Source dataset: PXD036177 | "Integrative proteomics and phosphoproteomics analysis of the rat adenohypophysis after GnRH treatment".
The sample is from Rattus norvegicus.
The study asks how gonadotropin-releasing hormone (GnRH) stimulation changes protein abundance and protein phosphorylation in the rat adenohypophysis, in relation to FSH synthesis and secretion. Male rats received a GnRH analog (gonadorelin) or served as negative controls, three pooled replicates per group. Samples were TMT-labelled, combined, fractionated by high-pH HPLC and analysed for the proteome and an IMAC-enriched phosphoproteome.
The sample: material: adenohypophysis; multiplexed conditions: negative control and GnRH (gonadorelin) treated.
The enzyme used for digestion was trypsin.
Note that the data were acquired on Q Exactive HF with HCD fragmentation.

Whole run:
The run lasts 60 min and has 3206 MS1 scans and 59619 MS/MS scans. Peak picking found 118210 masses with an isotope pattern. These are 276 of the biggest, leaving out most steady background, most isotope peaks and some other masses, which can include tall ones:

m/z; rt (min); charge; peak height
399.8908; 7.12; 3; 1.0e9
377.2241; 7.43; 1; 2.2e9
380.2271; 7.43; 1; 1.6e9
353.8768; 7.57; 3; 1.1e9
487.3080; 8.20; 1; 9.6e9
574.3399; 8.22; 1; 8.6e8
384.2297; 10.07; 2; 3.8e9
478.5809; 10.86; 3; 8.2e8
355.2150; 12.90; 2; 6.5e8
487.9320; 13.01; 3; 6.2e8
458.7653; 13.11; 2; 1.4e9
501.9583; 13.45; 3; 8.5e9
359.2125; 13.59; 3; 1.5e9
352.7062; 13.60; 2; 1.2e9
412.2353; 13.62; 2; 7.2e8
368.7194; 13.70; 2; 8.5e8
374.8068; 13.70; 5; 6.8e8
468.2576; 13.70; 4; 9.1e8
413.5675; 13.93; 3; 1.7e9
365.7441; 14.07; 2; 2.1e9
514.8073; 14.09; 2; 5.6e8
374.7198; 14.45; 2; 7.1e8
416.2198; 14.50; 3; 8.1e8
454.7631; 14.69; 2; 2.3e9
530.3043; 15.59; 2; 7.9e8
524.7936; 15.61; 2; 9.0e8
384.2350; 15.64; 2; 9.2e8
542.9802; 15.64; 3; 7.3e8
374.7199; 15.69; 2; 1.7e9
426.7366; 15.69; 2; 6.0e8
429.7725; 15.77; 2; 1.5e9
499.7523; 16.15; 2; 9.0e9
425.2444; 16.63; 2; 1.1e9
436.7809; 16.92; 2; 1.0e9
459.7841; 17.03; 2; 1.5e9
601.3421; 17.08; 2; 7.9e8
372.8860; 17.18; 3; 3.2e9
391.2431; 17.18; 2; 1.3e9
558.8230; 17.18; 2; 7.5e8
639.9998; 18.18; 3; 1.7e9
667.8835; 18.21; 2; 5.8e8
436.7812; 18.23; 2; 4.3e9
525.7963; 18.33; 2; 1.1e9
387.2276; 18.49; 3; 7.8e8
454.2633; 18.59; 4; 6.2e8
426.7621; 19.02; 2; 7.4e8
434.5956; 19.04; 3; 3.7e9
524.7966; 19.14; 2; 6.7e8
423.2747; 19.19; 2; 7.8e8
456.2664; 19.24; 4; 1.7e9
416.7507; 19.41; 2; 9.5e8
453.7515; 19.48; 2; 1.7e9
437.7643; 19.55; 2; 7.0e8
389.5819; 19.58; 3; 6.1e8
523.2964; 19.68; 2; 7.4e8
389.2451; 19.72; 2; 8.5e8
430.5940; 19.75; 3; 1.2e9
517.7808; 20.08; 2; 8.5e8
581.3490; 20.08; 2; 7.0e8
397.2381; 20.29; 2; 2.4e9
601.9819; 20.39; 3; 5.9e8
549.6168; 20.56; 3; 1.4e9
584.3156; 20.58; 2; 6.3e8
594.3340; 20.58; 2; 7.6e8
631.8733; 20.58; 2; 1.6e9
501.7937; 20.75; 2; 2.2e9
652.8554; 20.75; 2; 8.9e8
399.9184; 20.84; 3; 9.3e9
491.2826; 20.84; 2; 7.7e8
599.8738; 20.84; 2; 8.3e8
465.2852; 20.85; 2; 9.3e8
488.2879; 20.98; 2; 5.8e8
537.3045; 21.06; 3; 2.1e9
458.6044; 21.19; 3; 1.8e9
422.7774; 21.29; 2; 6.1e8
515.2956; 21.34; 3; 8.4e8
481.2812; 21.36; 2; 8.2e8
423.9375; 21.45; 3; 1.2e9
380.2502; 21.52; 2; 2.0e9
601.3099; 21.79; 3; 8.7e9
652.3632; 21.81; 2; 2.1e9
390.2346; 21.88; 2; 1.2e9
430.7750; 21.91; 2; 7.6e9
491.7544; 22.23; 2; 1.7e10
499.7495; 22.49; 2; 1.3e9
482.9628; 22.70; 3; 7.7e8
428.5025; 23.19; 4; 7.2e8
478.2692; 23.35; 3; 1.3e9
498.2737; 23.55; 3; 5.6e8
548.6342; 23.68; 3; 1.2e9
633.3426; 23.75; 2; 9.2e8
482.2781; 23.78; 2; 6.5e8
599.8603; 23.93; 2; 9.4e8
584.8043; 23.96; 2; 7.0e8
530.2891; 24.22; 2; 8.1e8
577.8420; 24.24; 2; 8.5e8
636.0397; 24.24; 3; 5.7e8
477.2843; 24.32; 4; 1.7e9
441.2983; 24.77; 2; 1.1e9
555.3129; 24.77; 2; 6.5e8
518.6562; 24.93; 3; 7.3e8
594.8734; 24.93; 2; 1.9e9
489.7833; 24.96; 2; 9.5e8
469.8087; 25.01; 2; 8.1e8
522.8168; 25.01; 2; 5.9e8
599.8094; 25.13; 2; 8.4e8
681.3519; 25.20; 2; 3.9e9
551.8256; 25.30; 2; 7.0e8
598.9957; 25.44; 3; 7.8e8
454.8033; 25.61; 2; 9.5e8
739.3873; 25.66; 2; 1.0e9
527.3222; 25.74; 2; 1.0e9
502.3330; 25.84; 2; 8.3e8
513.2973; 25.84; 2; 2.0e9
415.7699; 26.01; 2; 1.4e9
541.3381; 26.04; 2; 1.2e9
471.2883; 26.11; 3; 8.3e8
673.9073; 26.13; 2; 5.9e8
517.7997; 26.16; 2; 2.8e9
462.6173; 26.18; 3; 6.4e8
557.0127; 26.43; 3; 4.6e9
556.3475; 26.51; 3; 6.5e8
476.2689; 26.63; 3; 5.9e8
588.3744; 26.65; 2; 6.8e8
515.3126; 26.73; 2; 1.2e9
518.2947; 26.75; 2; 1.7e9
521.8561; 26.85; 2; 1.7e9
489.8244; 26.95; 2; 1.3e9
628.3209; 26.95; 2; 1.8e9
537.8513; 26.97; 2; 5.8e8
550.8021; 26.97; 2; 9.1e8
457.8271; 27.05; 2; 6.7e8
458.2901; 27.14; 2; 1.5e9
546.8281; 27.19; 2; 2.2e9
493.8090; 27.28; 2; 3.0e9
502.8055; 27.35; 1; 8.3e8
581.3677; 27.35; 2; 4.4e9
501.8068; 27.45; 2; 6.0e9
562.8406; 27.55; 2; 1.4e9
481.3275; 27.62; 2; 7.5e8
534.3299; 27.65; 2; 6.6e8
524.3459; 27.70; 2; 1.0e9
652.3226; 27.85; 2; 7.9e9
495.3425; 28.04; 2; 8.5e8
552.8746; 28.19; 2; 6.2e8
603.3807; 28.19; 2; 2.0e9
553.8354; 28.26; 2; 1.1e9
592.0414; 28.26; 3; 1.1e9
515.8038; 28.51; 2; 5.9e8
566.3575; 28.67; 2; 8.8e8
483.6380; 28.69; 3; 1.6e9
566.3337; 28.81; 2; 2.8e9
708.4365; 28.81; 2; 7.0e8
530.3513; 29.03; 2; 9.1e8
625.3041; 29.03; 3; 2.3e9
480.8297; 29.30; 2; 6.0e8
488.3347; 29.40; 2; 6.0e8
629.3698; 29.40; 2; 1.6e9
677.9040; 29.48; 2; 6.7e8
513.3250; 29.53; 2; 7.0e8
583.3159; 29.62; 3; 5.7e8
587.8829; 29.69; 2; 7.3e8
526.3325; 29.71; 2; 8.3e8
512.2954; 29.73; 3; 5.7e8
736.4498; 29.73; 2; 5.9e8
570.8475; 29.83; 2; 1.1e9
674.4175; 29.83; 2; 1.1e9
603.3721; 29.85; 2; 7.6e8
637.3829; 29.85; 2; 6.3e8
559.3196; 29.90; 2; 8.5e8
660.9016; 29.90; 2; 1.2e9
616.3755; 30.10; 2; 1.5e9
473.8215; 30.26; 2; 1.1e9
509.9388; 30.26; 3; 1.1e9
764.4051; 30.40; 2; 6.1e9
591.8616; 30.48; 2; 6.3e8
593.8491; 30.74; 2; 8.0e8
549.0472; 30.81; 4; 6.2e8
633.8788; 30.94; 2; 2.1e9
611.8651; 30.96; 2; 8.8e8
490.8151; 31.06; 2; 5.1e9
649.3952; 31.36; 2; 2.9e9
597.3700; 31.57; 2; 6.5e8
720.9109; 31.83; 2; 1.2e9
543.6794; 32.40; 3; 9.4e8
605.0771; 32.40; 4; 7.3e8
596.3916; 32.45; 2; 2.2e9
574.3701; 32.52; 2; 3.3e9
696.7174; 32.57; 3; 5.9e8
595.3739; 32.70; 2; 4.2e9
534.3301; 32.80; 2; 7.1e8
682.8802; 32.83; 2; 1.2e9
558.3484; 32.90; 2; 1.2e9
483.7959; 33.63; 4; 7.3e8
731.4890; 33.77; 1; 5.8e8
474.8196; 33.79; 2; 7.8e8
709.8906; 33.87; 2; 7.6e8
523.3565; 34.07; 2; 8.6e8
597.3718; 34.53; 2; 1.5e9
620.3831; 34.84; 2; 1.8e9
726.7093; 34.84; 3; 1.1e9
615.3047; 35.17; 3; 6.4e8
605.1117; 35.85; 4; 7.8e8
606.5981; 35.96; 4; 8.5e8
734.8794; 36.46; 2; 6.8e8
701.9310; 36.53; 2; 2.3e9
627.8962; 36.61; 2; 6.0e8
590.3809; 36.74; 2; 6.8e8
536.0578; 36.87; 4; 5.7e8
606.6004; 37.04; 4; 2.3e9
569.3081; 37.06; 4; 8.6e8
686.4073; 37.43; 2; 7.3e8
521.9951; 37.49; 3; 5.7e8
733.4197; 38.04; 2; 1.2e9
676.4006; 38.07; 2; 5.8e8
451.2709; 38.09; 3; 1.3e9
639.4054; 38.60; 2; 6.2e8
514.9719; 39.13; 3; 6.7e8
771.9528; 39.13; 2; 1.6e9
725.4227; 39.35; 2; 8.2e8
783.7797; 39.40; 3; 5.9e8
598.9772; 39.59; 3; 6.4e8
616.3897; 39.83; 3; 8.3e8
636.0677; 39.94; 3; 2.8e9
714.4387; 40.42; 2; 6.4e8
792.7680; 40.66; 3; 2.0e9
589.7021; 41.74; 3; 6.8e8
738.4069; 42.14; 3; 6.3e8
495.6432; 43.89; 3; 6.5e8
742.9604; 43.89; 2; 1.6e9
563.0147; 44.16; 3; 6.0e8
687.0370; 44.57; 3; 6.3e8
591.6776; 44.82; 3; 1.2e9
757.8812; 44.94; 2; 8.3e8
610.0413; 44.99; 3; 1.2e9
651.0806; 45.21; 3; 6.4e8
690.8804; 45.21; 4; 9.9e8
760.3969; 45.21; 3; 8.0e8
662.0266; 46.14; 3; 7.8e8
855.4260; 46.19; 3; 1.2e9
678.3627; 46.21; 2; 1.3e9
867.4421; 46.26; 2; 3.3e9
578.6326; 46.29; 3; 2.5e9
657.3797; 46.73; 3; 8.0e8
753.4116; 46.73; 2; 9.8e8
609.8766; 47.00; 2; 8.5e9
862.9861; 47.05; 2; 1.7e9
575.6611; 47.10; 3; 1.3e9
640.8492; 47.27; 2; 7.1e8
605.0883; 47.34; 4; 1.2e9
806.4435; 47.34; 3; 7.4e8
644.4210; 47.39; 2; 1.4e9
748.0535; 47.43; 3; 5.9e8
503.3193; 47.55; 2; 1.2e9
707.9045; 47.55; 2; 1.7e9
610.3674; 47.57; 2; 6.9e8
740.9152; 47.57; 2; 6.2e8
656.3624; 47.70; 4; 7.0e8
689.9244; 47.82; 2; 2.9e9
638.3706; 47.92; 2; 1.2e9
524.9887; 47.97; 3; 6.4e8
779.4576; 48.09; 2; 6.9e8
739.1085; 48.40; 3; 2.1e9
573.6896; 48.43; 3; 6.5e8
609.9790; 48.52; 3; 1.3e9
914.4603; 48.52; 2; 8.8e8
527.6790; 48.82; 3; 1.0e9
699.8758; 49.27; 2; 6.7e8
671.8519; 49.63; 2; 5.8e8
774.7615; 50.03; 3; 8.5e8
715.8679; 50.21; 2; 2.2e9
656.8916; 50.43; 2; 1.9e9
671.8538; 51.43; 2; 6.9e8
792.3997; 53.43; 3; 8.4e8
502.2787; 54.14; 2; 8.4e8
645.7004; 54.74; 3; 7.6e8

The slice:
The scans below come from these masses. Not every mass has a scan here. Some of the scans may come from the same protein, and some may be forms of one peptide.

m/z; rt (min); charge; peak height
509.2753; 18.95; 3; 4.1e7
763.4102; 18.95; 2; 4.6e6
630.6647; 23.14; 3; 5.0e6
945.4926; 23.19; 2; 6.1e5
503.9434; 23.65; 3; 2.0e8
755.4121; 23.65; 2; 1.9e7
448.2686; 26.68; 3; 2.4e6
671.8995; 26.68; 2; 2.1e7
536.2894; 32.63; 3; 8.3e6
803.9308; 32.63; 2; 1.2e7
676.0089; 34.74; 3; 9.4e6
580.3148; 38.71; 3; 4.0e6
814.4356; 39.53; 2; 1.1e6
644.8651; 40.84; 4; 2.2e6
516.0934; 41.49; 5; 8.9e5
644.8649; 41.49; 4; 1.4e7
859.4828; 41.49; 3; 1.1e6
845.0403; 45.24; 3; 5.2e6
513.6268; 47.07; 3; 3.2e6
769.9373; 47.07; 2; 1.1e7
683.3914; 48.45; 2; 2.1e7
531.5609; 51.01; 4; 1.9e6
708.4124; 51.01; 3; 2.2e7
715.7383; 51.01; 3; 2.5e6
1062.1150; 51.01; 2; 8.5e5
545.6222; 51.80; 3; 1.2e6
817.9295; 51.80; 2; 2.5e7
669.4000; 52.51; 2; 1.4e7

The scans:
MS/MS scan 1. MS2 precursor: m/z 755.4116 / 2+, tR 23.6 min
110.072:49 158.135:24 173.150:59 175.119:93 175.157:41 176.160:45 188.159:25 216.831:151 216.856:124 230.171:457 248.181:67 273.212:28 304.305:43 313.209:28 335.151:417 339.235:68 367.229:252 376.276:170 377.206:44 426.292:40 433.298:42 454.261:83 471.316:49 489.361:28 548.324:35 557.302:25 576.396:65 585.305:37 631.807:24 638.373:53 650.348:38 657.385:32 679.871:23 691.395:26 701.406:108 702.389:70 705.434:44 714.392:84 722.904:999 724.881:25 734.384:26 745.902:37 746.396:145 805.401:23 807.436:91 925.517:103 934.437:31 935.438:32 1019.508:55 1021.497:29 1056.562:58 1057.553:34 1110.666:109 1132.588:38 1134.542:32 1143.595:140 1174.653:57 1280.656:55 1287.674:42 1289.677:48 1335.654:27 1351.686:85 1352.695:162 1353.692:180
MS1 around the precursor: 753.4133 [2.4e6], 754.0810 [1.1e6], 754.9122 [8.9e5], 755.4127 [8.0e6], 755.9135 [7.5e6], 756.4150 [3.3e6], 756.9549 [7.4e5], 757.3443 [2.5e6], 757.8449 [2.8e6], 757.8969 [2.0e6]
Best match: [+229.1629]-HSMGYESLK[+229.1629]
P(correct): 99%
Alternatives: none close
Protein: Neuroserpin (Serpini1, Q9JLD2)
Identified fragments: 110.072 H immonium, 230.171 intact tag, 339.235 a1+, 367.229 b1+, 376.276 y1+, 454.261 b2+, 489.361 y2+, 557.302 a3+, 576.396 y3+, 585.305 b3+, 705.434 y4+, 746.396 p-H2O++, 805.401 b5+, 925.517 y6+, 934.437 b6+, 935.438 b6+ isotope, 1056.562 y7+, 1134.542 b8+, 1143.595 y8+

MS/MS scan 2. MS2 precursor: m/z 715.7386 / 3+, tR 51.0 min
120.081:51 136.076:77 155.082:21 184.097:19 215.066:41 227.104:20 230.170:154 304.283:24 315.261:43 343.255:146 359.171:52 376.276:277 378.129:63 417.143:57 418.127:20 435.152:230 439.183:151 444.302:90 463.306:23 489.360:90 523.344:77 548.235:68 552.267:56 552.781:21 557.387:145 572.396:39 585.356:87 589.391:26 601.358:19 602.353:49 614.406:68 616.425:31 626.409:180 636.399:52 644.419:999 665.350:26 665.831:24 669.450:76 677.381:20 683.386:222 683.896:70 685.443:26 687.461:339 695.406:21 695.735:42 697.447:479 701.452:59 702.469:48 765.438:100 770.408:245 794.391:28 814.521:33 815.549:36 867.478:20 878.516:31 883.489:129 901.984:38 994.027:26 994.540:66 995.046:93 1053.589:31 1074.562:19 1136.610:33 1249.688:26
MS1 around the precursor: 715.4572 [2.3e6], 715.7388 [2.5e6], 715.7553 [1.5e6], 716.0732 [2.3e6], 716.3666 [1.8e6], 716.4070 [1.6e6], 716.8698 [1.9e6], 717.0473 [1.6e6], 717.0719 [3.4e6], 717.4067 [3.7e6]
Best match: [+229.1629]-LFVLLPEQSPGSYSK[+229.1629] + a sodium ion in place of a proton (+21.982 Da) (site open)
P(correct): 90%
Alternatives: none close
Protein: Ubiquitin carboxyl-terminal hydrolase 47 (Usp47, A0A8I6A571)
Identified fragments: 120.081 F immonium, 136.076 Y immonium, 230.170 intact tag, 315.261 a1+, 343.255 b1+, 376.276 y1+, 463.306 y2+, 589.391 b3+, 665.831 y10++, 702.469 b4+, 770.408 y12-NH3++, 815.549 b5+, 867.478 y6+, 901.984 y14++

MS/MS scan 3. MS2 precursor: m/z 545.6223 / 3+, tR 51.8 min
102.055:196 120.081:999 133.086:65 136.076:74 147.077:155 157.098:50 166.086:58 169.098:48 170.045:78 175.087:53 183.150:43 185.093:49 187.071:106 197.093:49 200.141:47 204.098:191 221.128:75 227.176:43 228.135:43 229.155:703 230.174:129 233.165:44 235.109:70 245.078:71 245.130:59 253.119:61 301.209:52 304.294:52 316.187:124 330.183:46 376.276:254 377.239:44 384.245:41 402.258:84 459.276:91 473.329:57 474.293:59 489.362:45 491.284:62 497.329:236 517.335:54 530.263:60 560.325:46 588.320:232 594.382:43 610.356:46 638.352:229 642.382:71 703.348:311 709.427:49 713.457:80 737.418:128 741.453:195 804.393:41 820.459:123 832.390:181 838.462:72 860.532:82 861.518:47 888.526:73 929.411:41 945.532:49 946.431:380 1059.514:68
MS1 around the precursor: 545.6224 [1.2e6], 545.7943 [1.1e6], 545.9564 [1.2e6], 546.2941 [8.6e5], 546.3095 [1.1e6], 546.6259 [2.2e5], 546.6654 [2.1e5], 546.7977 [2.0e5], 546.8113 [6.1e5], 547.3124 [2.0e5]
Best match: [+229.1629]-ATGEDENILFSPL
P(correct): 99%
Alternatives: none close
Protein: Neuroserpin (Serpini1, Q9JLD2)
Identified fragments: 102.055 E immonium, 120.081 F immonium, 157.098 int. SP-CO, 185.093 int. SP, 187.071 int. GE, 200.141 int. NI-CO, 227.176 int. IL, 228.135 int. NI, 229.155 y2+, 235.109 int. FS, 245.078 int. ED, 301.209 b1+, 316.187 y3+, 384.245 b2-H2O+, 402.258 b2+, 459.276 b3+, 560.325 a4+, 588.320 b4+, 703.348 b5+, 804.393 a6+, 832.390 b6+, 929.411 b7-NH3+, 946.431 b7+, 1059.514 b8+

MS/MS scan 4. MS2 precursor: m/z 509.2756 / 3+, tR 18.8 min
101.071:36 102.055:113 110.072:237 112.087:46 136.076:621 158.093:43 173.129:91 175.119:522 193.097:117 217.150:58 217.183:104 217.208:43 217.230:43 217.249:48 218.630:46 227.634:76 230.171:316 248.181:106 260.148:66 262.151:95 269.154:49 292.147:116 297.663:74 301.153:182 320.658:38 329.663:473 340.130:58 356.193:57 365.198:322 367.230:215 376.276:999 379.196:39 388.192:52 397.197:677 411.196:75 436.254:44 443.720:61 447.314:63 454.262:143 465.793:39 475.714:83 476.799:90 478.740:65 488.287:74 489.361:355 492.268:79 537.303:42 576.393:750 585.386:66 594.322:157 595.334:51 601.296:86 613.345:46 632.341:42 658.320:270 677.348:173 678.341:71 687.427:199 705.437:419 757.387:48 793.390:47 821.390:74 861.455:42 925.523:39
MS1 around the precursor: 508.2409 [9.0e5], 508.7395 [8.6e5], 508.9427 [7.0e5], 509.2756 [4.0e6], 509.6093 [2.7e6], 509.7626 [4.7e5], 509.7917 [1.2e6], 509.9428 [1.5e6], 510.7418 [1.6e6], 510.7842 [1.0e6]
Against scan 1, the neutral mass is about 16.00 Da heavier. Shared peaks include that scan's b1+, b2+, y1+, y2+, y3+, y4+ and y6+. Moved by the same mass: scan 1's b3+ to 601.296, b5+ to 821.390.
Best match: [+229.1629]-HSM[+15.9949]GYESLK[+229.1629]
P(correct): 99%
Alternatives: none close
Protein: Neuroserpin (Serpini1, Q9JLD2)
Identified fragments: 102.055 E immonium, 110.072 H immonium, 136.076 Y immonium, 218.630 b2-H2O++, 227.634 b2++, 230.171 intact tag, 292.147 b3-H2O++, 301.153 b3++, 320.658 b4-H2O++, 329.663 b4++, 367.230 b1+, 376.276 y1+, 411.196 b5++, 436.254 b2-H2O+, 454.262 b2+, 475.714 b6++, 489.361 y2+, 537.303 b3-CH4SO+, 576.393 y3+, 594.322 b4-CH4SO+, 601.296 b3+, 658.320 b4+, 687.427 y4-H2O+, 705.437 y4+, 757.387 b5-CH4SO+, 793.390 a5+, 821.390 b5+, 925.523 y6+

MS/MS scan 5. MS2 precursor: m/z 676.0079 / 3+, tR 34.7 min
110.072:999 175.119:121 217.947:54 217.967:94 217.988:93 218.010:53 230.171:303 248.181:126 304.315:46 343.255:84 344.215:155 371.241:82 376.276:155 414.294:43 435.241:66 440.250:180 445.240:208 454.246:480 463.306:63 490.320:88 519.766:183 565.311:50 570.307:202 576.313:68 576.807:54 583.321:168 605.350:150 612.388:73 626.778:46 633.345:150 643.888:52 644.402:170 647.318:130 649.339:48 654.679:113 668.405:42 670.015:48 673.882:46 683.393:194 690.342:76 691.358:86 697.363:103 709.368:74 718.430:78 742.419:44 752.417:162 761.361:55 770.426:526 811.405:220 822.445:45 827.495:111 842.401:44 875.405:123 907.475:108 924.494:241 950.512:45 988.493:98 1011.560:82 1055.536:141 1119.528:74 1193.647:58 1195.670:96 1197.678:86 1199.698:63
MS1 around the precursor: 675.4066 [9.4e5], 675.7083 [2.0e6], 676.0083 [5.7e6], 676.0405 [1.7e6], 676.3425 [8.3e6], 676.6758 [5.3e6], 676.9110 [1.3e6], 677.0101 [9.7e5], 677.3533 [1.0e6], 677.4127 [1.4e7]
Best match: [+229.1629]-NPEISHMLNNPDIM[+15.9949]R
P(correct): 99%
Alternatives: none close
Protein: Ubiquilin 1 (Ubqln1, A0A140TAI1)
Identified fragments: 110.072 H immonium, 175.119 y1+, 230.171 intact tag, 344.215 b1+, 371.241 y3-CH4SO+, 435.241 y3+, 445.240 b6-H2O++, 454.246 b6++, 519.766 b7++, 570.307 b3+, 576.313 b8++, 583.321 y5-CH4SO+, 647.318 y5+, 654.679 p-CH4SO+++, 683.393 b4+, 697.363 y6-CH4SO+, 752.417 b5-H2O+, 761.361 y6+, 770.426 b5+, 811.405 y7-CH4SO+, 875.405 y7+, 924.494 y8-CH4SO+, 988.493 y8+, 1055.536 y9-CH4SO+, 1119.528 y9+

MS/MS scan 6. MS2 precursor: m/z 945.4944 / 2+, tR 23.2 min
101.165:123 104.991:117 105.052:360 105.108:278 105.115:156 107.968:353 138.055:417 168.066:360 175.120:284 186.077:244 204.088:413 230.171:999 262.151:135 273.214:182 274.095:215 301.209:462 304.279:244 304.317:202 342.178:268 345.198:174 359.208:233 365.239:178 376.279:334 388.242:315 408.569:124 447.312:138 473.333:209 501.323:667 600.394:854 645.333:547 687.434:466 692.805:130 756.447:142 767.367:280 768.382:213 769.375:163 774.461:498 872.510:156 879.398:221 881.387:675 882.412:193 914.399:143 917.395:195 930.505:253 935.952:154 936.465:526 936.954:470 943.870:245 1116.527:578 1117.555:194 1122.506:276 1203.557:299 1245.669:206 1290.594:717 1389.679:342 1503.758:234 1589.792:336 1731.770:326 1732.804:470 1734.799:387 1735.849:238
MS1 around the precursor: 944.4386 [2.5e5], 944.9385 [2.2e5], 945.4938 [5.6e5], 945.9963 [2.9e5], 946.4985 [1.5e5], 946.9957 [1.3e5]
Best match: [+229.1629]-ASLVSSPSSAEGTQPSR
P(correct): 99%
Alternatives: none close
Protein: Ubiquilin 1 (Ubqln1, A0A140TAI1)
Identified fragments: 175.120 y1+, 230.171 intact tag, 262.151 y2+, 273.214 a1+, 301.209 b1+, 342.178 y3-NH3+, 359.208 y3+, 388.242 b2+, 473.333 a3+, 501.323 b3+, 600.394 b4+, 645.333 y6+, 687.434 b5+, 756.447 b6-H2O+, 774.461 b6+, 1116.527 y11+, 1203.557 y12+, 1245.669 b11+, 1290.594 y13+, 1389.679 y14+, 1589.792 y16+

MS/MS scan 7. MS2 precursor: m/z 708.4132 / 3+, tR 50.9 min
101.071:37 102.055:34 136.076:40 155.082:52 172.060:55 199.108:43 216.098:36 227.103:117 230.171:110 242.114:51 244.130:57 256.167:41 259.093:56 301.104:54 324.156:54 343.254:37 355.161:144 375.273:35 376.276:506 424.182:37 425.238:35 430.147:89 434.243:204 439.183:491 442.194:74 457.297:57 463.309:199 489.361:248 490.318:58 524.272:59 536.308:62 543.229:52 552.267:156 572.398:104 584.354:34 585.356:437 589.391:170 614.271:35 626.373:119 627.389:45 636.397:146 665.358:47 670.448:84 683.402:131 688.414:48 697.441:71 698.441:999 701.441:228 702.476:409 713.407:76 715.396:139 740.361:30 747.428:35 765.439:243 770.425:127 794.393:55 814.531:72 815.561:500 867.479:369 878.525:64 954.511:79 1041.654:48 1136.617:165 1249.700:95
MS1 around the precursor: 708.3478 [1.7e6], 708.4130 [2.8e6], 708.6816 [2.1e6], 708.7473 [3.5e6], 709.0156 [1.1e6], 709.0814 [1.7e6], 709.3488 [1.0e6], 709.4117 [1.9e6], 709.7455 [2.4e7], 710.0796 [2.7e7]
Compared with scan 2, this peptide measures about 21.98 Da lighter. The peaks in common include scan 2's b1+, b3+, b4+, b5+, y1+, y2+ and y6+.
Best match: [+229.1629]-LFVLLPEQSPGSYSK[+229.1629]
P(correct): 99%
Alternatives: none close
Protein: Ubiquitin carboxyl-terminal hydrolase 47 (Usp47, A0A8I6A571)
Identified fragments: 101.071 Q immonium, 102.055 E immonium, 136.076 Y immonium, 230.171 intact tag, 242.114 int. SPG, 343.254 b1+, 355.161 int. PEQ, 376.276 y1+, 425.238 y6-H2O++, 434.243 y6++, 442.194 int. PEQS, 463.309 y2+, 490.318 b2+, 589.391 b3+, 626.373 y3+, 702.476 b4+, 713.407 y4+, 770.425 y5+, 815.561 b5+, 867.479 y6+, 954.511 y7+, 1041.654 b7+

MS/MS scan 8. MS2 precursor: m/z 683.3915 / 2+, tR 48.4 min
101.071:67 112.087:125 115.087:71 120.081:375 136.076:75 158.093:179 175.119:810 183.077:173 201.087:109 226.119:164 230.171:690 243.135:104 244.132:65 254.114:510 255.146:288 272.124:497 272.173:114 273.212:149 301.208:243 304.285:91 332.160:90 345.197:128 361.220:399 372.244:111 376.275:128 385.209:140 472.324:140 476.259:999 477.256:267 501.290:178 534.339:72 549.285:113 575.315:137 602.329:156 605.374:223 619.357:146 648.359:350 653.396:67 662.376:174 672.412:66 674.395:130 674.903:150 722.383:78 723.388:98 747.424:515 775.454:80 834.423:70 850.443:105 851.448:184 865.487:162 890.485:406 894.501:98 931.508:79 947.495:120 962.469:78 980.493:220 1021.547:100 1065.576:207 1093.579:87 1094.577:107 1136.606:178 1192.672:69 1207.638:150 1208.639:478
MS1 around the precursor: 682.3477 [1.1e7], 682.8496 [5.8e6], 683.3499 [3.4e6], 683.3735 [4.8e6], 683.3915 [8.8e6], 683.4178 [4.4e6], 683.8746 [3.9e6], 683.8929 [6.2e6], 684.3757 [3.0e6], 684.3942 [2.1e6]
Best match: [+229.1629]-AAEFVPSFLR
P(correct): 99%
Alternatives: none close
Protein: G1 to S phase transition 1 (Gspt1, M0RC00)
Identified fragments: 112.087 R-NH3 immonium, 120.081 F immonium, 158.093 y1-NH3+, 175.119 y1+, 230.171 intact tag, 273.212 a1+, 301.208 b1+, 332.160 int. PSF, 372.244 b2+, 501.290 b3+, 602.329 y5-NH3+, 619.357 y5+, 648.359 b4+, 747.424 b5+, 865.487 y7+, 931.508 b7+, 1065.576 y9+

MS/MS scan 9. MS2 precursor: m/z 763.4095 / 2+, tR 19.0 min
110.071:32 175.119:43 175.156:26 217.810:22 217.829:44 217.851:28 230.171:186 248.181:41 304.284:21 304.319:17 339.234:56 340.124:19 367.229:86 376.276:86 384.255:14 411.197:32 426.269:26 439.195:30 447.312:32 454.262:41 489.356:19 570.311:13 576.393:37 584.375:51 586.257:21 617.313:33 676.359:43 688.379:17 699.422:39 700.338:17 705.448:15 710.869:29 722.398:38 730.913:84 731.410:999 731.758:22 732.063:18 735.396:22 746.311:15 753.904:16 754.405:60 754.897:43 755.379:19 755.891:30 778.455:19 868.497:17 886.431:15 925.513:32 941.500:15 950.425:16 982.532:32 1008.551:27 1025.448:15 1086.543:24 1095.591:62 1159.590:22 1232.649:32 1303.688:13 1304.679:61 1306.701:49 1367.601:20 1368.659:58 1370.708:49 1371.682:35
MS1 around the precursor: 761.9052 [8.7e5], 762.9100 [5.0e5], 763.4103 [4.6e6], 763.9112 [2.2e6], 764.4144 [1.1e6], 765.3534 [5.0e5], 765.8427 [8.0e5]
Same neutral mass as scan 4, at another charge and at about the same time. The peaks in common include that scan's b1+, b2+, b5++, y1+, y2+, y3+ and y6+.
Best match: [+229.1629]-HSM[+15.9949]GYESLK[+229.1629]
P(correct): 99%
Alternatives: none close
Protein: Neuroserpin (Serpini1, Q9JLD2)
Identified fragments: 110.071 H immonium, 230.171 intact tag, 339.234 a1+, 367.229 b1+, 376.276 y1+, 411.197 b5++, 426.269 a2+, 454.262 b2+, 489.356 y2+, 576.393 y3+, 731.410 p-CH4SO++, 754.405 p-H2O++, 754.897 p-NH3++, 868.497 y5+, 886.431 b6-CH4SO+, 925.513 y6+, 950.425 b6+, 1008.551 y7-CH4SO+, 1086.543 b8-CH4SO+, 1095.591 y8-CH4SO+, 1159.590 y8+

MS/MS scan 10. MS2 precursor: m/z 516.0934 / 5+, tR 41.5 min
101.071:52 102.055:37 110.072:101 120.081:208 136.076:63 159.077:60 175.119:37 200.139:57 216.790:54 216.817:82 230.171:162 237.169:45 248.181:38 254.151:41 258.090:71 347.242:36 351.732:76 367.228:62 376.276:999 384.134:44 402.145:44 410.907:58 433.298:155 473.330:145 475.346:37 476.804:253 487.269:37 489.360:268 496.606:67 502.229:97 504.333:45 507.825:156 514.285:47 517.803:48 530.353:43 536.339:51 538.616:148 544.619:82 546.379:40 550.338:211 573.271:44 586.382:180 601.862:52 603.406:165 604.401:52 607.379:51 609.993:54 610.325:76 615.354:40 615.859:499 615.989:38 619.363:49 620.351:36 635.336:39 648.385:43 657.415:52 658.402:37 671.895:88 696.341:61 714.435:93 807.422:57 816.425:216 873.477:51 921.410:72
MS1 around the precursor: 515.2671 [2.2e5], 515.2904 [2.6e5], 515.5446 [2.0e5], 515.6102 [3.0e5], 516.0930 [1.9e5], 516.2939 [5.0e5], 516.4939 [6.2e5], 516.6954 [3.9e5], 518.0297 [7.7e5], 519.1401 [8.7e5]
Best match: [+229.1629]-K[+229.1629]DIHFMPC[+57.0215]SGLTGANLK[+229.1629]
P(correct): 50%
Alternatives: [+229.1629]-K[+229.1629]DIHFMPC[+57.0215]SGLTGANIK[+229.1629] (50%)
I/L variants: identical fragment masses.
Protein: G1 to S phase transition 1 (Gspt1, M0RC00)
Identified fragments (top candidate): 110.072 H immonium, 120.081 F immonium, 159.077 int. TG, 230.171 intact tag, 258.090 int. PC[+57.0215], 351.732 b2++, 367.228 b5+++, 376.276 y1+, 402.145 int. PC[+57.0215]SG, 410.907 b6+++, 476.804 b4++, 489.360 y2+, 496.606 b8+++, 544.619 b10+++, 550.338 b5++, 586.382 y3-NH3+, 603.406 y3+, 615.859 b6++, 657.415 y4-NH3+, 714.435 y5-NH3+, 807.422 b10-H2O++, 816.425 b10++

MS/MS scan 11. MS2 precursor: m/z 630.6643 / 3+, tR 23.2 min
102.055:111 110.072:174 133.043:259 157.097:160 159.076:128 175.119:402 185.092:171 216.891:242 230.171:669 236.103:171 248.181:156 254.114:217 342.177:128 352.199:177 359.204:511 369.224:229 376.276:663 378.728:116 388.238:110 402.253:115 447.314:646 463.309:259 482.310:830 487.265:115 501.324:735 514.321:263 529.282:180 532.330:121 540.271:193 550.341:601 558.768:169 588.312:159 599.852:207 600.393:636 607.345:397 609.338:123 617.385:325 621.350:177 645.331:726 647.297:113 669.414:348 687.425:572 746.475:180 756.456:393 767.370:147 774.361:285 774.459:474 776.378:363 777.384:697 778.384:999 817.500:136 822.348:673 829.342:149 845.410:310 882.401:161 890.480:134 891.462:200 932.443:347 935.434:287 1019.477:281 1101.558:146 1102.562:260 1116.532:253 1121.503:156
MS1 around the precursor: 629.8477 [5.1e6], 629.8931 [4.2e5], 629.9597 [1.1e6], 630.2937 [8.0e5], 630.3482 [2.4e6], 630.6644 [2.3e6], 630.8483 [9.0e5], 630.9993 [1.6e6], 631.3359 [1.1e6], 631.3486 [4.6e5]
Same neutral mass as scan 6, at another charge and at about the same time. The peaks in common include that scan's b3+, b4+, b5+, b6+, y1+, y3+, y6+ and y11+.
Best match: [+229.1629]-ASLVSSPSSAEGTQPSR
P(correct): 99%
Alternatives: none close
Protein: Ubiquilin 1 (Ubqln1, A0A140TAI1)
Identified fragments: 102.055 E immonium, 175.119 y1+, 230.171 intact tag, 342.177 y3-NH3+, 359.204 y3+, 388.238 b2+, 487.265 y4+, 501.324 b3+, 558.768 y11++, 588.312 y5+, 600.393 b4+, 645.331 y6+, 669.414 b5-H2O+, 687.425 b5+, 774.459 b6+, 845.410 y8+, 932.443 y9+, 1019.477 y10+, 1116.532 y11+

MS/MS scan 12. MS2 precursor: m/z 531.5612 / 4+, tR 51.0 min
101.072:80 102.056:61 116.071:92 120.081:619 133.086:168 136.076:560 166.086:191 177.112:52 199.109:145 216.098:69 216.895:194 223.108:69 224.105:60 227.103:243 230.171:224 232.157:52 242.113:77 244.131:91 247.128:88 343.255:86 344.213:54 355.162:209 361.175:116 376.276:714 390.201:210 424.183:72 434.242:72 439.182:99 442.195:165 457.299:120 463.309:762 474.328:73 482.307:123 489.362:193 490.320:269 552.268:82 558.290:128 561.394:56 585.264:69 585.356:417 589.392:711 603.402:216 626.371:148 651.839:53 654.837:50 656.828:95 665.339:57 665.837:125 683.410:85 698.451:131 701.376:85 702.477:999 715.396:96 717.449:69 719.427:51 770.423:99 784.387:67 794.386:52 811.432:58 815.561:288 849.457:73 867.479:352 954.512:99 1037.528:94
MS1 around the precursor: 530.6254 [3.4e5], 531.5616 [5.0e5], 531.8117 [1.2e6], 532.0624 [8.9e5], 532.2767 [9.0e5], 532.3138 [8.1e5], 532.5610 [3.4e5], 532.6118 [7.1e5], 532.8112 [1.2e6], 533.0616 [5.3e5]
The same neutral mass as scan 7, in a different charge state and at about the same time. Shared peaks include that scan's b5+, y1+, y2+, y3+, y5+, y6+, y6++ and y7+.
Best match: [+229.1629]-LFVLLPEQSPGSYSK[+229.1629]
P(correct): 99%
Alternatives: none close
Protein: Ubiquitin carboxyl-terminal hydrolase 47 (Usp47, A0A8I6A571)
Identified fragments: 101.072 Q immonium, 102.056 E immonium, 120.081 F immonium, 136.076 Y immonium, 199.109 int. PE-CO, 216.098 int. QS, 224.105 int. SPG-H2O, 227.103 int. PE, 230.171 intact tag, 232.157 y2++, 242.113 int. SPG, 343.255 b1+, 355.162 int. PEQ, 376.276 y1+, 434.242 y6++, 442.195 int. PEQS, 463.309 y2+, 490.320 b2+, 561.394 a3+, 589.392 b3+, 626.371 y3+, 654.837 y10++, 702.477 b4+, 770.423 y5+, 815.561 b5+, 867.479 y6+, 954.512 y7+

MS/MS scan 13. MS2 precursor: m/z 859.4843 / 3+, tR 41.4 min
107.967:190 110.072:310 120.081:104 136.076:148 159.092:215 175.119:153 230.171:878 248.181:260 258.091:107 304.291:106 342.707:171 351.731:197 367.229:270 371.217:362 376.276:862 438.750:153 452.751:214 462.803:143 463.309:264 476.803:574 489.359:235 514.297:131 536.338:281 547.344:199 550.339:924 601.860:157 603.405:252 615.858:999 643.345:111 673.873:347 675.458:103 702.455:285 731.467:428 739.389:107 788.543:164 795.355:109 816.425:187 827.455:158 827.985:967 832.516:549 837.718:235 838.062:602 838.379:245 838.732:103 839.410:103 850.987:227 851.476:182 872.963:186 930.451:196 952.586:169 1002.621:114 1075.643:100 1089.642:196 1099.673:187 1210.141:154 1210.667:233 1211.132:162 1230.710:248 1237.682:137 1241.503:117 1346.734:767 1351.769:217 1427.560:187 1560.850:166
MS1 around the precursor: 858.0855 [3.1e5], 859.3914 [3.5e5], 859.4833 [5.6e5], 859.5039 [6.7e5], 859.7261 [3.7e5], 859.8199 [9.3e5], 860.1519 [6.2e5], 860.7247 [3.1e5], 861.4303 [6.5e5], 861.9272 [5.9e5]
Best match: [+229.1629]-K[+229.1629]DIHFMPC[+57.0215]SGLTGANLK[+229.1629]
P(correct): 50%
Alternatives: [+229.1629]-K[+229.1629]DIHFMPC[+57.0215]SGLTGANIK[+229.1629] (50%)
I/L variants: identical fragment masses.
Protein: G1 to S phase transition 1 (Gspt1, M0RC00)
Identified fragments (top candidate): 110.072 H immonium, 120.081 F immonium, 230.171 intact tag, 258.091 int. PC[+57.0215], 351.731 b2++, 376.276 y1+, 476.803 b4++, 489.359 y2+, 550.339 b5++, 603.405 y3+, 615.858 b6++, 673.873 y11++, 702.455 b2+, 731.467 y5+, 739.389 y12++, 816.425 b10++, 832.516 y6+, 872.963 b11++, 952.586 b4+, 1002.621 y8+, 1089.642 y9+, 1099.673 b5+, 1230.710 b6+, 1346.734 y11+
Likely co-fragmented peptide: [+229.1629]-HFEATDILVSK[+229.1629] [z=2] - 463.309 y2+, 514.297 b2+, 643.345 b3+, 675.458 y4+, 788.543 y5+, 930.451 b6+, 1351.769 y10+

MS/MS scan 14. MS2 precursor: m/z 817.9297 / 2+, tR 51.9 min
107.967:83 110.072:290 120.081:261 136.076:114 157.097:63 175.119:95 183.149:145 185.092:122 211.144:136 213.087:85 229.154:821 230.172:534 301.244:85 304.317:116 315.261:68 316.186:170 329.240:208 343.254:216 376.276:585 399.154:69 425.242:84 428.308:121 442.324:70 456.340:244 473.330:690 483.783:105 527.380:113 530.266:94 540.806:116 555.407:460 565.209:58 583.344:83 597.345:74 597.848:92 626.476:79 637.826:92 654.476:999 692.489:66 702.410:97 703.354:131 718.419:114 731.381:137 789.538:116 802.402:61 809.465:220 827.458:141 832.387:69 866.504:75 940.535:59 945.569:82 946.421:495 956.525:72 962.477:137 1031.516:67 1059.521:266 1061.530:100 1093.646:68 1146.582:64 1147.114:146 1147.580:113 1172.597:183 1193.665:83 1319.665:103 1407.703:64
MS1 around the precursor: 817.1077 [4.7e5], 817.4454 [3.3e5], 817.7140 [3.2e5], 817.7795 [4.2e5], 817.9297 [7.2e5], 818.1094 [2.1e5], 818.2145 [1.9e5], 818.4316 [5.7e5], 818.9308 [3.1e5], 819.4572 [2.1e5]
Same neutral mass as scan 3, in a different charge state and at about the same time. The peaks in common include that scan's b6+, b8+, y2+ and y3+.
Best match: [+229.1629]-ATGEDENILFSPL
P(correct): 99%
Alternatives: none close
Protein: Neuroserpin (Serpini1, Q9JLD2)
Identified fragments: 120.081 F immonium, 211.144 y2-H2O+, 229.154 y2+, 230.172 intact tag, 316.186 y3+, 832.387 b6+, 1031.516 a8+, 1059.521 b8+, 1172.597 b9+, 1319.665 b10+

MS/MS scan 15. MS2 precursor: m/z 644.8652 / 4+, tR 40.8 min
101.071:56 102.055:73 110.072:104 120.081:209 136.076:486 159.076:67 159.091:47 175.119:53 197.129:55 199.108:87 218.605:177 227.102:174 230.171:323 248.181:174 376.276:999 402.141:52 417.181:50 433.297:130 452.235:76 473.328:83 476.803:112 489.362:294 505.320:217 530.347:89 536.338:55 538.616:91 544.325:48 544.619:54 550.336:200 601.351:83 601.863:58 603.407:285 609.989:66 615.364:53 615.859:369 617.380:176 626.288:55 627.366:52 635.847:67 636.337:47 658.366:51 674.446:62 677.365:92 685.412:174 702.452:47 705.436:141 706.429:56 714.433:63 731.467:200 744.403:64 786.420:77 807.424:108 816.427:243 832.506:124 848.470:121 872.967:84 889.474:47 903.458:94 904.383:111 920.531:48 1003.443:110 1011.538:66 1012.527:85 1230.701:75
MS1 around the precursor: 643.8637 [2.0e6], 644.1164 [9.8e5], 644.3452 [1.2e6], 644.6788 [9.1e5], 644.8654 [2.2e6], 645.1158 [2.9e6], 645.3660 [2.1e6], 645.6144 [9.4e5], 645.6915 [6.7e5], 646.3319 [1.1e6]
Best match: [+229.1629]-K[+229.1629]DIHFMPC[+57.0215]SGLTGANLK[+229.1629]
P(correct): 50%
Alternatives: [+229.1629]-K[+229.1629]DIHFMPC[+57.0215]SGLTGANIK[+229.1629] (50%)
I/L variants: identical fragment masses.
Protein: G1 to S phase transition 1 (Gspt1, M0RC00)
Identified fragments (top candidate): 110.072 H immonium, 120.081 F immonium, 159.076 int. TG, 230.171 intact tag, 376.276 y1+, 476.803 b4++, 489.362 y2+, 544.619 b10+++, 550.336 b5++, 603.407 y3+, 615.859 b6++, 674.446 y4+, 702.452 b2+, 714.433 y5-NH3+, 731.467 y5+, 744.403 b8++, 807.424 b10-H2O++, 816.427 b10++, 832.506 y6+, 872.967 b11++, 1230.701 b6+

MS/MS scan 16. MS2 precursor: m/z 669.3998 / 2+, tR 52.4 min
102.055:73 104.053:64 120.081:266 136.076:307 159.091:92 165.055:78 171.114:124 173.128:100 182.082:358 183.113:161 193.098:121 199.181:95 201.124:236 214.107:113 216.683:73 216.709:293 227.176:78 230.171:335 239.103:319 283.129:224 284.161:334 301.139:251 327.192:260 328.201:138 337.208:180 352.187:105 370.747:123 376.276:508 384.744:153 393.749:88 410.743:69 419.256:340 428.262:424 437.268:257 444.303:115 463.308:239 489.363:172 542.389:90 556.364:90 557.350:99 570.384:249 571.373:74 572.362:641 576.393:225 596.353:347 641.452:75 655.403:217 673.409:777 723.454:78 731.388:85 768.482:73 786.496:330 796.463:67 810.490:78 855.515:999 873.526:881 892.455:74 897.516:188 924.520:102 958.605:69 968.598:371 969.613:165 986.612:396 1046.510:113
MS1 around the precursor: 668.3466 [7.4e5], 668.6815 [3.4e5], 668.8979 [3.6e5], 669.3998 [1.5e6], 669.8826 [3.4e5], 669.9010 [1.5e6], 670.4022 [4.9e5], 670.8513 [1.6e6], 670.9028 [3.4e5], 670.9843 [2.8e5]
Best match: [+229.1629]-TLQTISLLGY
P(correct): 99%
Alternatives: none close
Protein: SWI/SNF related, matrix associated, actin dependent regulator of chromatin, subfamily a, member 5 (Smarca5, A0A8I5ZQQ5)
Identified fragments: 136.076 Y immonium, 171.114 int. LG, 173.128 int. IS-CO, 182.082 y1+, 183.113 int. IS-H2O, 199.181 int. LL-CO, 201.124 int. IS, 227.176 int. LL, 230.171 intact tag, 239.103 y2+, 352.187 y3+, 444.303 b2+, 572.362 b3+, 655.403 b4-H2O+, 673.409 b4+, 768.482 b5-H2O+, 786.496 b5+, 855.515 b6-H2O+, 873.526 b6+, 968.598 b7-H2O+, 986.612 b7+

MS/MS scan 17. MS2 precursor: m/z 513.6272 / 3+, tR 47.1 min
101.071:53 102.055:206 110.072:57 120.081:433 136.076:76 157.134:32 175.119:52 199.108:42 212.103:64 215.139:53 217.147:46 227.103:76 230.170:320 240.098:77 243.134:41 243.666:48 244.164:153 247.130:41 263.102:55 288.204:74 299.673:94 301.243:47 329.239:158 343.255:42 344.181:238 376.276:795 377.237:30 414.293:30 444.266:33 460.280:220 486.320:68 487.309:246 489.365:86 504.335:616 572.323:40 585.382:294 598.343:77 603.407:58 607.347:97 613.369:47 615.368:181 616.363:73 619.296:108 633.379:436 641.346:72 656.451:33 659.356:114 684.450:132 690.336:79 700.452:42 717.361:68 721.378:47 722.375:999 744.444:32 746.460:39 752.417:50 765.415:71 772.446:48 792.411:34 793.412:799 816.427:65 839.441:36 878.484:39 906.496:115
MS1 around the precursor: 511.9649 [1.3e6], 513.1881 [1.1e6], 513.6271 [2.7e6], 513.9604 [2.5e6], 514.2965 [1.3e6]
Best match: [+229.1629]-VMFDALEQK[+229.1629]
P(correct): 99%
Alternatives: none close
Protein: Ubiquitin carboxyl-terminal hydrolase 47 (Usp47, A0A8I6A571)
Identified fragments: 101.071 Q immonium, 102.055 E immonium, 120.081 F immonium, 215.139 int. LE-CO, 230.170 intact tag, 243.134 int. LE, 263.102 int. FD, 301.243 a1+, 329.239 b1+, 376.276 y1+, 460.280 b2+, 486.320 y2-H2O+, 487.309 y2-NH3+, 504.335 y2+, 607.347 b3+, 615.368 y3-H2O+, 633.379 y3+, 722.375 b4+, 746.460 y4+, 765.415 a5+, 793.412 b5+, 906.496 b6+

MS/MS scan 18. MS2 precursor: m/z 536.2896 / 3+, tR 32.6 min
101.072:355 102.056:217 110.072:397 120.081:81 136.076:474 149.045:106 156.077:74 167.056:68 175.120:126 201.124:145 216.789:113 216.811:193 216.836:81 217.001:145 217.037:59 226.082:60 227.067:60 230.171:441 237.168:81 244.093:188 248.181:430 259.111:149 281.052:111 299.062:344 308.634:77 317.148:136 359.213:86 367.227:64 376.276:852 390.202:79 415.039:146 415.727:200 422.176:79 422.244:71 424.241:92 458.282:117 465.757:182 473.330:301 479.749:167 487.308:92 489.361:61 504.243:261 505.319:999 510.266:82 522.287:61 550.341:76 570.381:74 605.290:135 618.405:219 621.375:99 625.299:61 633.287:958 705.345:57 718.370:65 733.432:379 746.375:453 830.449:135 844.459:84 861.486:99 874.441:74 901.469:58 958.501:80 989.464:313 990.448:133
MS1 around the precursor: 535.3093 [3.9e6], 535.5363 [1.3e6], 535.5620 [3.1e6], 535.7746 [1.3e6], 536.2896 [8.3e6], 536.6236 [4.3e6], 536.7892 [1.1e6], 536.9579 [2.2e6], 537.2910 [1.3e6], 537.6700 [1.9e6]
Best match: [+229.1629]-C[+57.0215]NELQDIEK[+229.1629]
P(correct): 99%
Alternatives: none close
Protein: SWI/SNF related, matrix associated, actin dependent regulator of chromatin, subfamily a, member 5 (Smarca5, A0A8I5ZQQ5)
Identified fragments: 101.072 Q immonium, 102.056 E immonium, 226.082 int. NE-H2O, 230.171 intact tag, 244.093 int. NE, 376.276 y1+, 390.202 b1+, 422.244 y5-H2O++, 487.308 y2-H2O+, 504.243 b2+, 505.319 y2+, 605.290 a3+, 618.405 y3+, 633.287 b3+, 733.432 y4+, 746.375 b4+, 844.459 y5-NH3+, 861.486 y5+, 874.441 b5+, 989.464 b6+

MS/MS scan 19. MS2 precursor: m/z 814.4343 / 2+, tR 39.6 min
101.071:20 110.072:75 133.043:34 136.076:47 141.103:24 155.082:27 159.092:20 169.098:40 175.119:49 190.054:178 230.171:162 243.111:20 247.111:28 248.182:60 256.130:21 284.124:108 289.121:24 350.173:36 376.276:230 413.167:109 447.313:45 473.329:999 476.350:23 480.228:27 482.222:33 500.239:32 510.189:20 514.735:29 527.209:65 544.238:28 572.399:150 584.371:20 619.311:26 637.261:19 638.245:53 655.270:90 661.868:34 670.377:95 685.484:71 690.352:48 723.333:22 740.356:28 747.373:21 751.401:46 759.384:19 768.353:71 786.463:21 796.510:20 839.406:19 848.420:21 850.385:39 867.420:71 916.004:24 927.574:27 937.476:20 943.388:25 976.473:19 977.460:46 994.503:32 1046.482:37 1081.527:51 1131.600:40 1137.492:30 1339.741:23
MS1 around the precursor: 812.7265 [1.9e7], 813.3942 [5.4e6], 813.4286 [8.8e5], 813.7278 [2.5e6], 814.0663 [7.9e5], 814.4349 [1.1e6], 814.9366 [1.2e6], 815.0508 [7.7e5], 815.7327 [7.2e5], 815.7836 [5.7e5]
Best match: [+42.0106]-M[+15.9949]VPGEENQLVPK[+229.1629]
P(correct): 99%
Alternatives: none close
Protein: Ubiquitin carboxyl-terminal hydrolase 47 (Usp47, A0A8I6A571)
Identified fragments: 101.071 Q immonium, 155.082 int. PG, 190.054 b1+, 230.171 intact tag, 243.111 int. NQ, 284.124 int. PGE, 289.121 b2+, 376.276 y1+, 413.167 int. PGEE, 473.329 y2+, 527.209 int. PGEEN, 572.399 y3+, 655.270 int. PGEENQ, 661.868 y10-NH3++, 670.377 y10++, 685.484 y4+, 796.510 y5-NH3+, 927.574 y6+, 943.388 b8+, 1339.741 y10+

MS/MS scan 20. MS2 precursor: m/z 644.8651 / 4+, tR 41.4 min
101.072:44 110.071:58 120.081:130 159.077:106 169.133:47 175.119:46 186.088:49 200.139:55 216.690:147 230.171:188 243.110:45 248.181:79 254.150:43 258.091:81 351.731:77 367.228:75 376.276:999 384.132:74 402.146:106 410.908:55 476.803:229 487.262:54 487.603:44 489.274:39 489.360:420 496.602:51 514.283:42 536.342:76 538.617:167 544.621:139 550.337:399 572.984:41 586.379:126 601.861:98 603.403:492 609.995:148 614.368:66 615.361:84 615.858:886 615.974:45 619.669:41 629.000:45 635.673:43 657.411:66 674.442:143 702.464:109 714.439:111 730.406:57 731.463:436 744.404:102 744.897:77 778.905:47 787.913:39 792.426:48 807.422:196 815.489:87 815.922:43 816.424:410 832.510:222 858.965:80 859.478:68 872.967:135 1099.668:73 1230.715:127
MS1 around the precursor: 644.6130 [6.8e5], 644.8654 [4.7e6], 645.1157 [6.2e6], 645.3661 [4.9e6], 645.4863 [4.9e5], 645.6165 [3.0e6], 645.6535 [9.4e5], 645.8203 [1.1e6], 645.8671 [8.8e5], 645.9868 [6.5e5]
Best match: [+229.1629]-K[+229.1629]DIHFMPC[+57.0215]SGLTGANLK[+229.1629]
P(correct): 50%
Alternatives: [+229.1629]-K[+229.1629]DIHFMPC[+57.0215]SGLTGANIK[+229.1629] (50%)
I/L variants: identical fragment masses.
Protein: G1 to S phase transition 1 (Gspt1, M0RC00)
Identified fragments (top candidate): 110.071 H immonium, 120.081 F immonium, 159.077 int. TG, 186.088 int. AN, 230.171 intact tag, 243.110 int. GAN, 258.091 int. PC[+57.0215], 351.731 b2++, 367.228 b5+++, 376.276 y1+, 402.146 int. PC[+57.0215]SG, 410.908 b6+++, 476.803 b4++, 489.360 y2+, 496.602 b8+++, 544.621 b10+++, 550.337 b5++, 586.379 y3-NH3+, 603.403 y3+, 615.858 b6++, 657.411 y4-NH3+, 674.442 y4+, 702.464 b2+, 714.439 y5-NH3+, 731.463 y5+, 744.404 b8++, 778.905 b9-H2O++, 787.913 b9++, 807.422 b10-H2O++, 815.489 y6-NH3+, 816.424 b10++, 832.510 y6+, 859.478 p+++, 872.967 b11++, 1099.668 b5+, 1230.715 b6+

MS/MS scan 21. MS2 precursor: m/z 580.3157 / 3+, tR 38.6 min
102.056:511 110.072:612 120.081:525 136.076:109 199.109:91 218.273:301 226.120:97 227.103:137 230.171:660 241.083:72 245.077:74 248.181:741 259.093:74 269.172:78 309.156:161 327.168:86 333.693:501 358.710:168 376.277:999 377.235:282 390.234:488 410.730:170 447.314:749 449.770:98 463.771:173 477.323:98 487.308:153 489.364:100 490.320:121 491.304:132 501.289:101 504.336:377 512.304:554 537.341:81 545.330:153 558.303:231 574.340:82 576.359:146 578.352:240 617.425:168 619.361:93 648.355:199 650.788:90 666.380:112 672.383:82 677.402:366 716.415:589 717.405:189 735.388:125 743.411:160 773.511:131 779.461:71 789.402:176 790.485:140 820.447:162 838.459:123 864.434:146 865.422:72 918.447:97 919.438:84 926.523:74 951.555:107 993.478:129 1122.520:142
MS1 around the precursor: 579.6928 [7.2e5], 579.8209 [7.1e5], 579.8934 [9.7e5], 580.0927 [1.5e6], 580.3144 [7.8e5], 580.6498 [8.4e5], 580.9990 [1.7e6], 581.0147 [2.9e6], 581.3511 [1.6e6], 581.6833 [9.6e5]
Best match: [+229.1629]-DVGFSEEELQK[+229.1629]
P(correct): 99%
Alternatives: none close
Protein: RILP-like protein 1 (Rilpl1, D3ZUQ0)
Identified fragments: 102.056 E immonium, 120.081 F immonium, 230.171 intact tag, 376.277 y1+, 487.308 y2-NH3+, 501.289 b3+, 504.336 y2+, 617.425 y3+, 648.355 b4+, 735.388 b5+, 864.434 b6+, 993.478 b7+, 1122.520 b8+

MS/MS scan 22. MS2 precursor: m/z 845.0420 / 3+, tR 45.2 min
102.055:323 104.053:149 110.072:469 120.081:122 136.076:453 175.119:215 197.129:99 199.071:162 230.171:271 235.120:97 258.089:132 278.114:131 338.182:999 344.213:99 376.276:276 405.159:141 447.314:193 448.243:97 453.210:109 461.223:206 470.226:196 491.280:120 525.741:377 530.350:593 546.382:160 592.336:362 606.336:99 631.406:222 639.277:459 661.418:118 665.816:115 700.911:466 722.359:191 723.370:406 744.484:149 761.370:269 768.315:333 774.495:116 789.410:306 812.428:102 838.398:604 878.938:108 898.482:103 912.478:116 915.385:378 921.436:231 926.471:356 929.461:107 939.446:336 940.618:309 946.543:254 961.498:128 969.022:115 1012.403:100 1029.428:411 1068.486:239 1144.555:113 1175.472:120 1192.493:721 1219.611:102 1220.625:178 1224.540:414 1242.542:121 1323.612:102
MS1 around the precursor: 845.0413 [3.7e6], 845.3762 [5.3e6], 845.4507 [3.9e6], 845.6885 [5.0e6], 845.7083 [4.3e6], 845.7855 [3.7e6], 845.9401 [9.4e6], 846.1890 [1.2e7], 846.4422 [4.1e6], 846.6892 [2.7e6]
Best match: [+229.1629]-NFTMDTESSVYNFEGEDYR
P(correct): 99%
Alternatives: none close
Protein: SWI/SNF related, matrix associated, actin dependent regulator of chromatin, subfamily a, member 5 (Smarca5, A0A8I5ZQQ5)
Identified fragments: 102.055 E immonium, 104.053 M immonium, 120.081 F immonium, 136.076 Y immonium, 175.119 y1+, 230.171 intact tag, 278.114 int. YN, 338.182 y2+, 344.213 b1+, 405.159 int. TESS, 453.210 y3+, 491.280 b2+, 639.277 y5+, 723.370 b4+, 768.315 y6+, 838.398 b5+, 915.385 y7+, 921.436 b6-H2O+, 939.446 b6+, 1012.403 y8-NH3+, 1029.428 y8+, 1068.486 b7+, 1175.472 y9-NH3+, 1192.493 y9+, 1224.540 b9-H2O+, 1242.542 b9+, 1323.612 b10-H2O+

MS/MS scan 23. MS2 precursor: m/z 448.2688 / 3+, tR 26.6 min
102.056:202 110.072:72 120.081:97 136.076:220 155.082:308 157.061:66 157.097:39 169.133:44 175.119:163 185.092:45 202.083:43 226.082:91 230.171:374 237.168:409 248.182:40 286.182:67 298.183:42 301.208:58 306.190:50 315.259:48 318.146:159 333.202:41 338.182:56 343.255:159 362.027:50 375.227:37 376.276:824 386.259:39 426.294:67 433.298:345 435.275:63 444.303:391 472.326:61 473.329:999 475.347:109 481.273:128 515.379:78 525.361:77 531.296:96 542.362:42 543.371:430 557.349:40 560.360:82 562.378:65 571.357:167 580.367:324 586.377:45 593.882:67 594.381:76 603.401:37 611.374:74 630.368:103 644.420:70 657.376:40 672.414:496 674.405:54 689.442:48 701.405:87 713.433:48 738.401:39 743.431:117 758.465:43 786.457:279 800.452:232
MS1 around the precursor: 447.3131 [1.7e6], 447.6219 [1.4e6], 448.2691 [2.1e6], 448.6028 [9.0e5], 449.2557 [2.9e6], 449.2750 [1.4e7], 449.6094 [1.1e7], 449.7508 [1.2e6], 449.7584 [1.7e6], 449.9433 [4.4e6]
Best match: [+229.1629]-AETVAAPVTVR
P(correct): 90%
Alternatives: none close
Protein: Ubiquitin carboxyl-terminal hydrolase 47 (Usp47, A0A8I6A571)
Identified fragments: 102.056 E immonium, 175.119 y1+, 230.171 intact tag, 286.182 y5++, 301.208 b1+, 531.296 b3+, 571.357 y5+, 630.368 b4+, 701.405 b5+, 713.433 y7+

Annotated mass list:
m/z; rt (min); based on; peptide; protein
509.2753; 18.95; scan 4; [+229.1629]-HSM[+15.9949]GYESLK[+229.1629]; Serpini1
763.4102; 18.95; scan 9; [+229.1629]-HSM[+15.9949]GYESLK[+229.1629]; Serpini1
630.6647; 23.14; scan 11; [+229.1629]-ASLVSSPSSAEGTQPSR; Ubqln1
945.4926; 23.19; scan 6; [+229.1629]-ASLVSSPSSAEGTQPSR; Ubqln1
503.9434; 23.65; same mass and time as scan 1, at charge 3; [+229.1629]-HSMGYESLK[+229.1629]; Serpini1
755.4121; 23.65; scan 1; [+229.1629]-HSMGYESLK[+229.1629]; Serpini1
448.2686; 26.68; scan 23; [+229.1629]-AETVAAPVTVR; Usp47
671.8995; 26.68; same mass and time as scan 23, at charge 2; [+229.1629]-AETVAAPVTVR; Usp47
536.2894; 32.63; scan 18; [+229.1629]-C[+57.0215]NELQDIEK[+229.1629]; Smarca5
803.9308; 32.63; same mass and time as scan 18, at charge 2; [+229.1629]-C[+57.0215]NELQDIEK[+229.1629]; Smarca5
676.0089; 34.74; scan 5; [+229.1629]-NPEISHMLNNPDIM[+15.9949]R; Ubqln1
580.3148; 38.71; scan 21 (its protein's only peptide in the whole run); [+229.1629]-DVGFSEEELQK[+229.1629]; Rilpl1 (rests on one peptide)
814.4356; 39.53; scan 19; [+42.0106]-M[+15.9949]VPGEENQLVPK[+229.1629]; Usp47
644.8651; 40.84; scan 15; [+229.1629]-K[+229.1629]DIHFMPC[+57.0215]SGLTGANLK[+229.1629] (I or L uncertain); Gspt1
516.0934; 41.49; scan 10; [+229.1629]-K[+229.1629]DIHFMPC[+57.0215]SGLTGANLK[+229.1629] (I or L uncertain); Gspt1
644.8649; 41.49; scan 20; [+229.1629]-K[+229.1629]DIHFMPC[+57.0215]SGLTGANLK[+229.1629] (I or L uncertain); Gspt1
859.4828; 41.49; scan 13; [+229.1629]-K[+229.1629]DIHFMPC[+57.0215]SGLTGANLK[+229.1629] (I or L uncertain); Gspt1
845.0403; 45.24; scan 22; [+229.1629]-NFTMDTESSVYNFEGEDYR; Smarca5
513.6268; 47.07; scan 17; [+229.1629]-VMFDALEQK[+229.1629]; Usp47
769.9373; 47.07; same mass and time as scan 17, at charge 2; [+229.1629]-VMFDALEQK[+229.1629]; Usp47
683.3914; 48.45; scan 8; [+229.1629]-AAEFVPSFLR; Gspt1
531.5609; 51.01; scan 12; [+229.1629]-LFVLLPEQSPGSYSK[+229.1629]; Usp47
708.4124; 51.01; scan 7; [+229.1629]-LFVLLPEQSPGSYSK[+229.1629]; Usp47
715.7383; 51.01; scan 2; [+229.1629]-LFVLLPEQSPGSYSK[+229.1629] plus a sodium ion in place of a proton (+21.982 Da), site not determined; Usp47
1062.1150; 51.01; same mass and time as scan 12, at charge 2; [+229.1629]-LFVLLPEQSPGSYSK[+229.1629]; Usp47
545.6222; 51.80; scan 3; [+229.1629]-ATGEDENILFSPL; Serpini1
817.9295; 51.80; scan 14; [+229.1629]-ATGEDENILFSPL; Serpini1
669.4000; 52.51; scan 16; [+229.1629]-TLQTISLLGY; Smarca5

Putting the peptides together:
- Scans 1, 3, 4, 9 and 14: 2 peptides of Neuroserpin (Serpini1, Q9JLD2). These scans cover residues 39-51 and 74-82 of its 410 residues.
- Scans 2, 7, 12, 17, 19 and 23: 4 peptides of Ubiquitin carboxyl-terminal hydrolase 47 (Usp47, A0A8I6A571). These scans cover residues 1-12, 279-287, 745-755 and 844-858 of its 1395 residues.
- Scans 5, 6 and 11: 2 peptides of Ubiquilin 1 (Ubqln1, A0A140TAI1). These scans cover residues 239-253 and 314-330 of its 608 residues.
- Scans 8, 10, 13, 15 and 20: 2 peptides of G1 to S phase transition 1 (Gspt1, M0RC00). These scans cover residues 80-89 and 391-407 of its 636 residues.
- Scans 16, 18 and 22: 3 peptides of SWI/SNF related, matrix associated, actin dependent regulator of chromatin, subfamily a, member 5 (Smarca5, A0A8I5ZQQ5). These scans cover residues 211-220, 701-719 and 890-898 of its 1051 residues.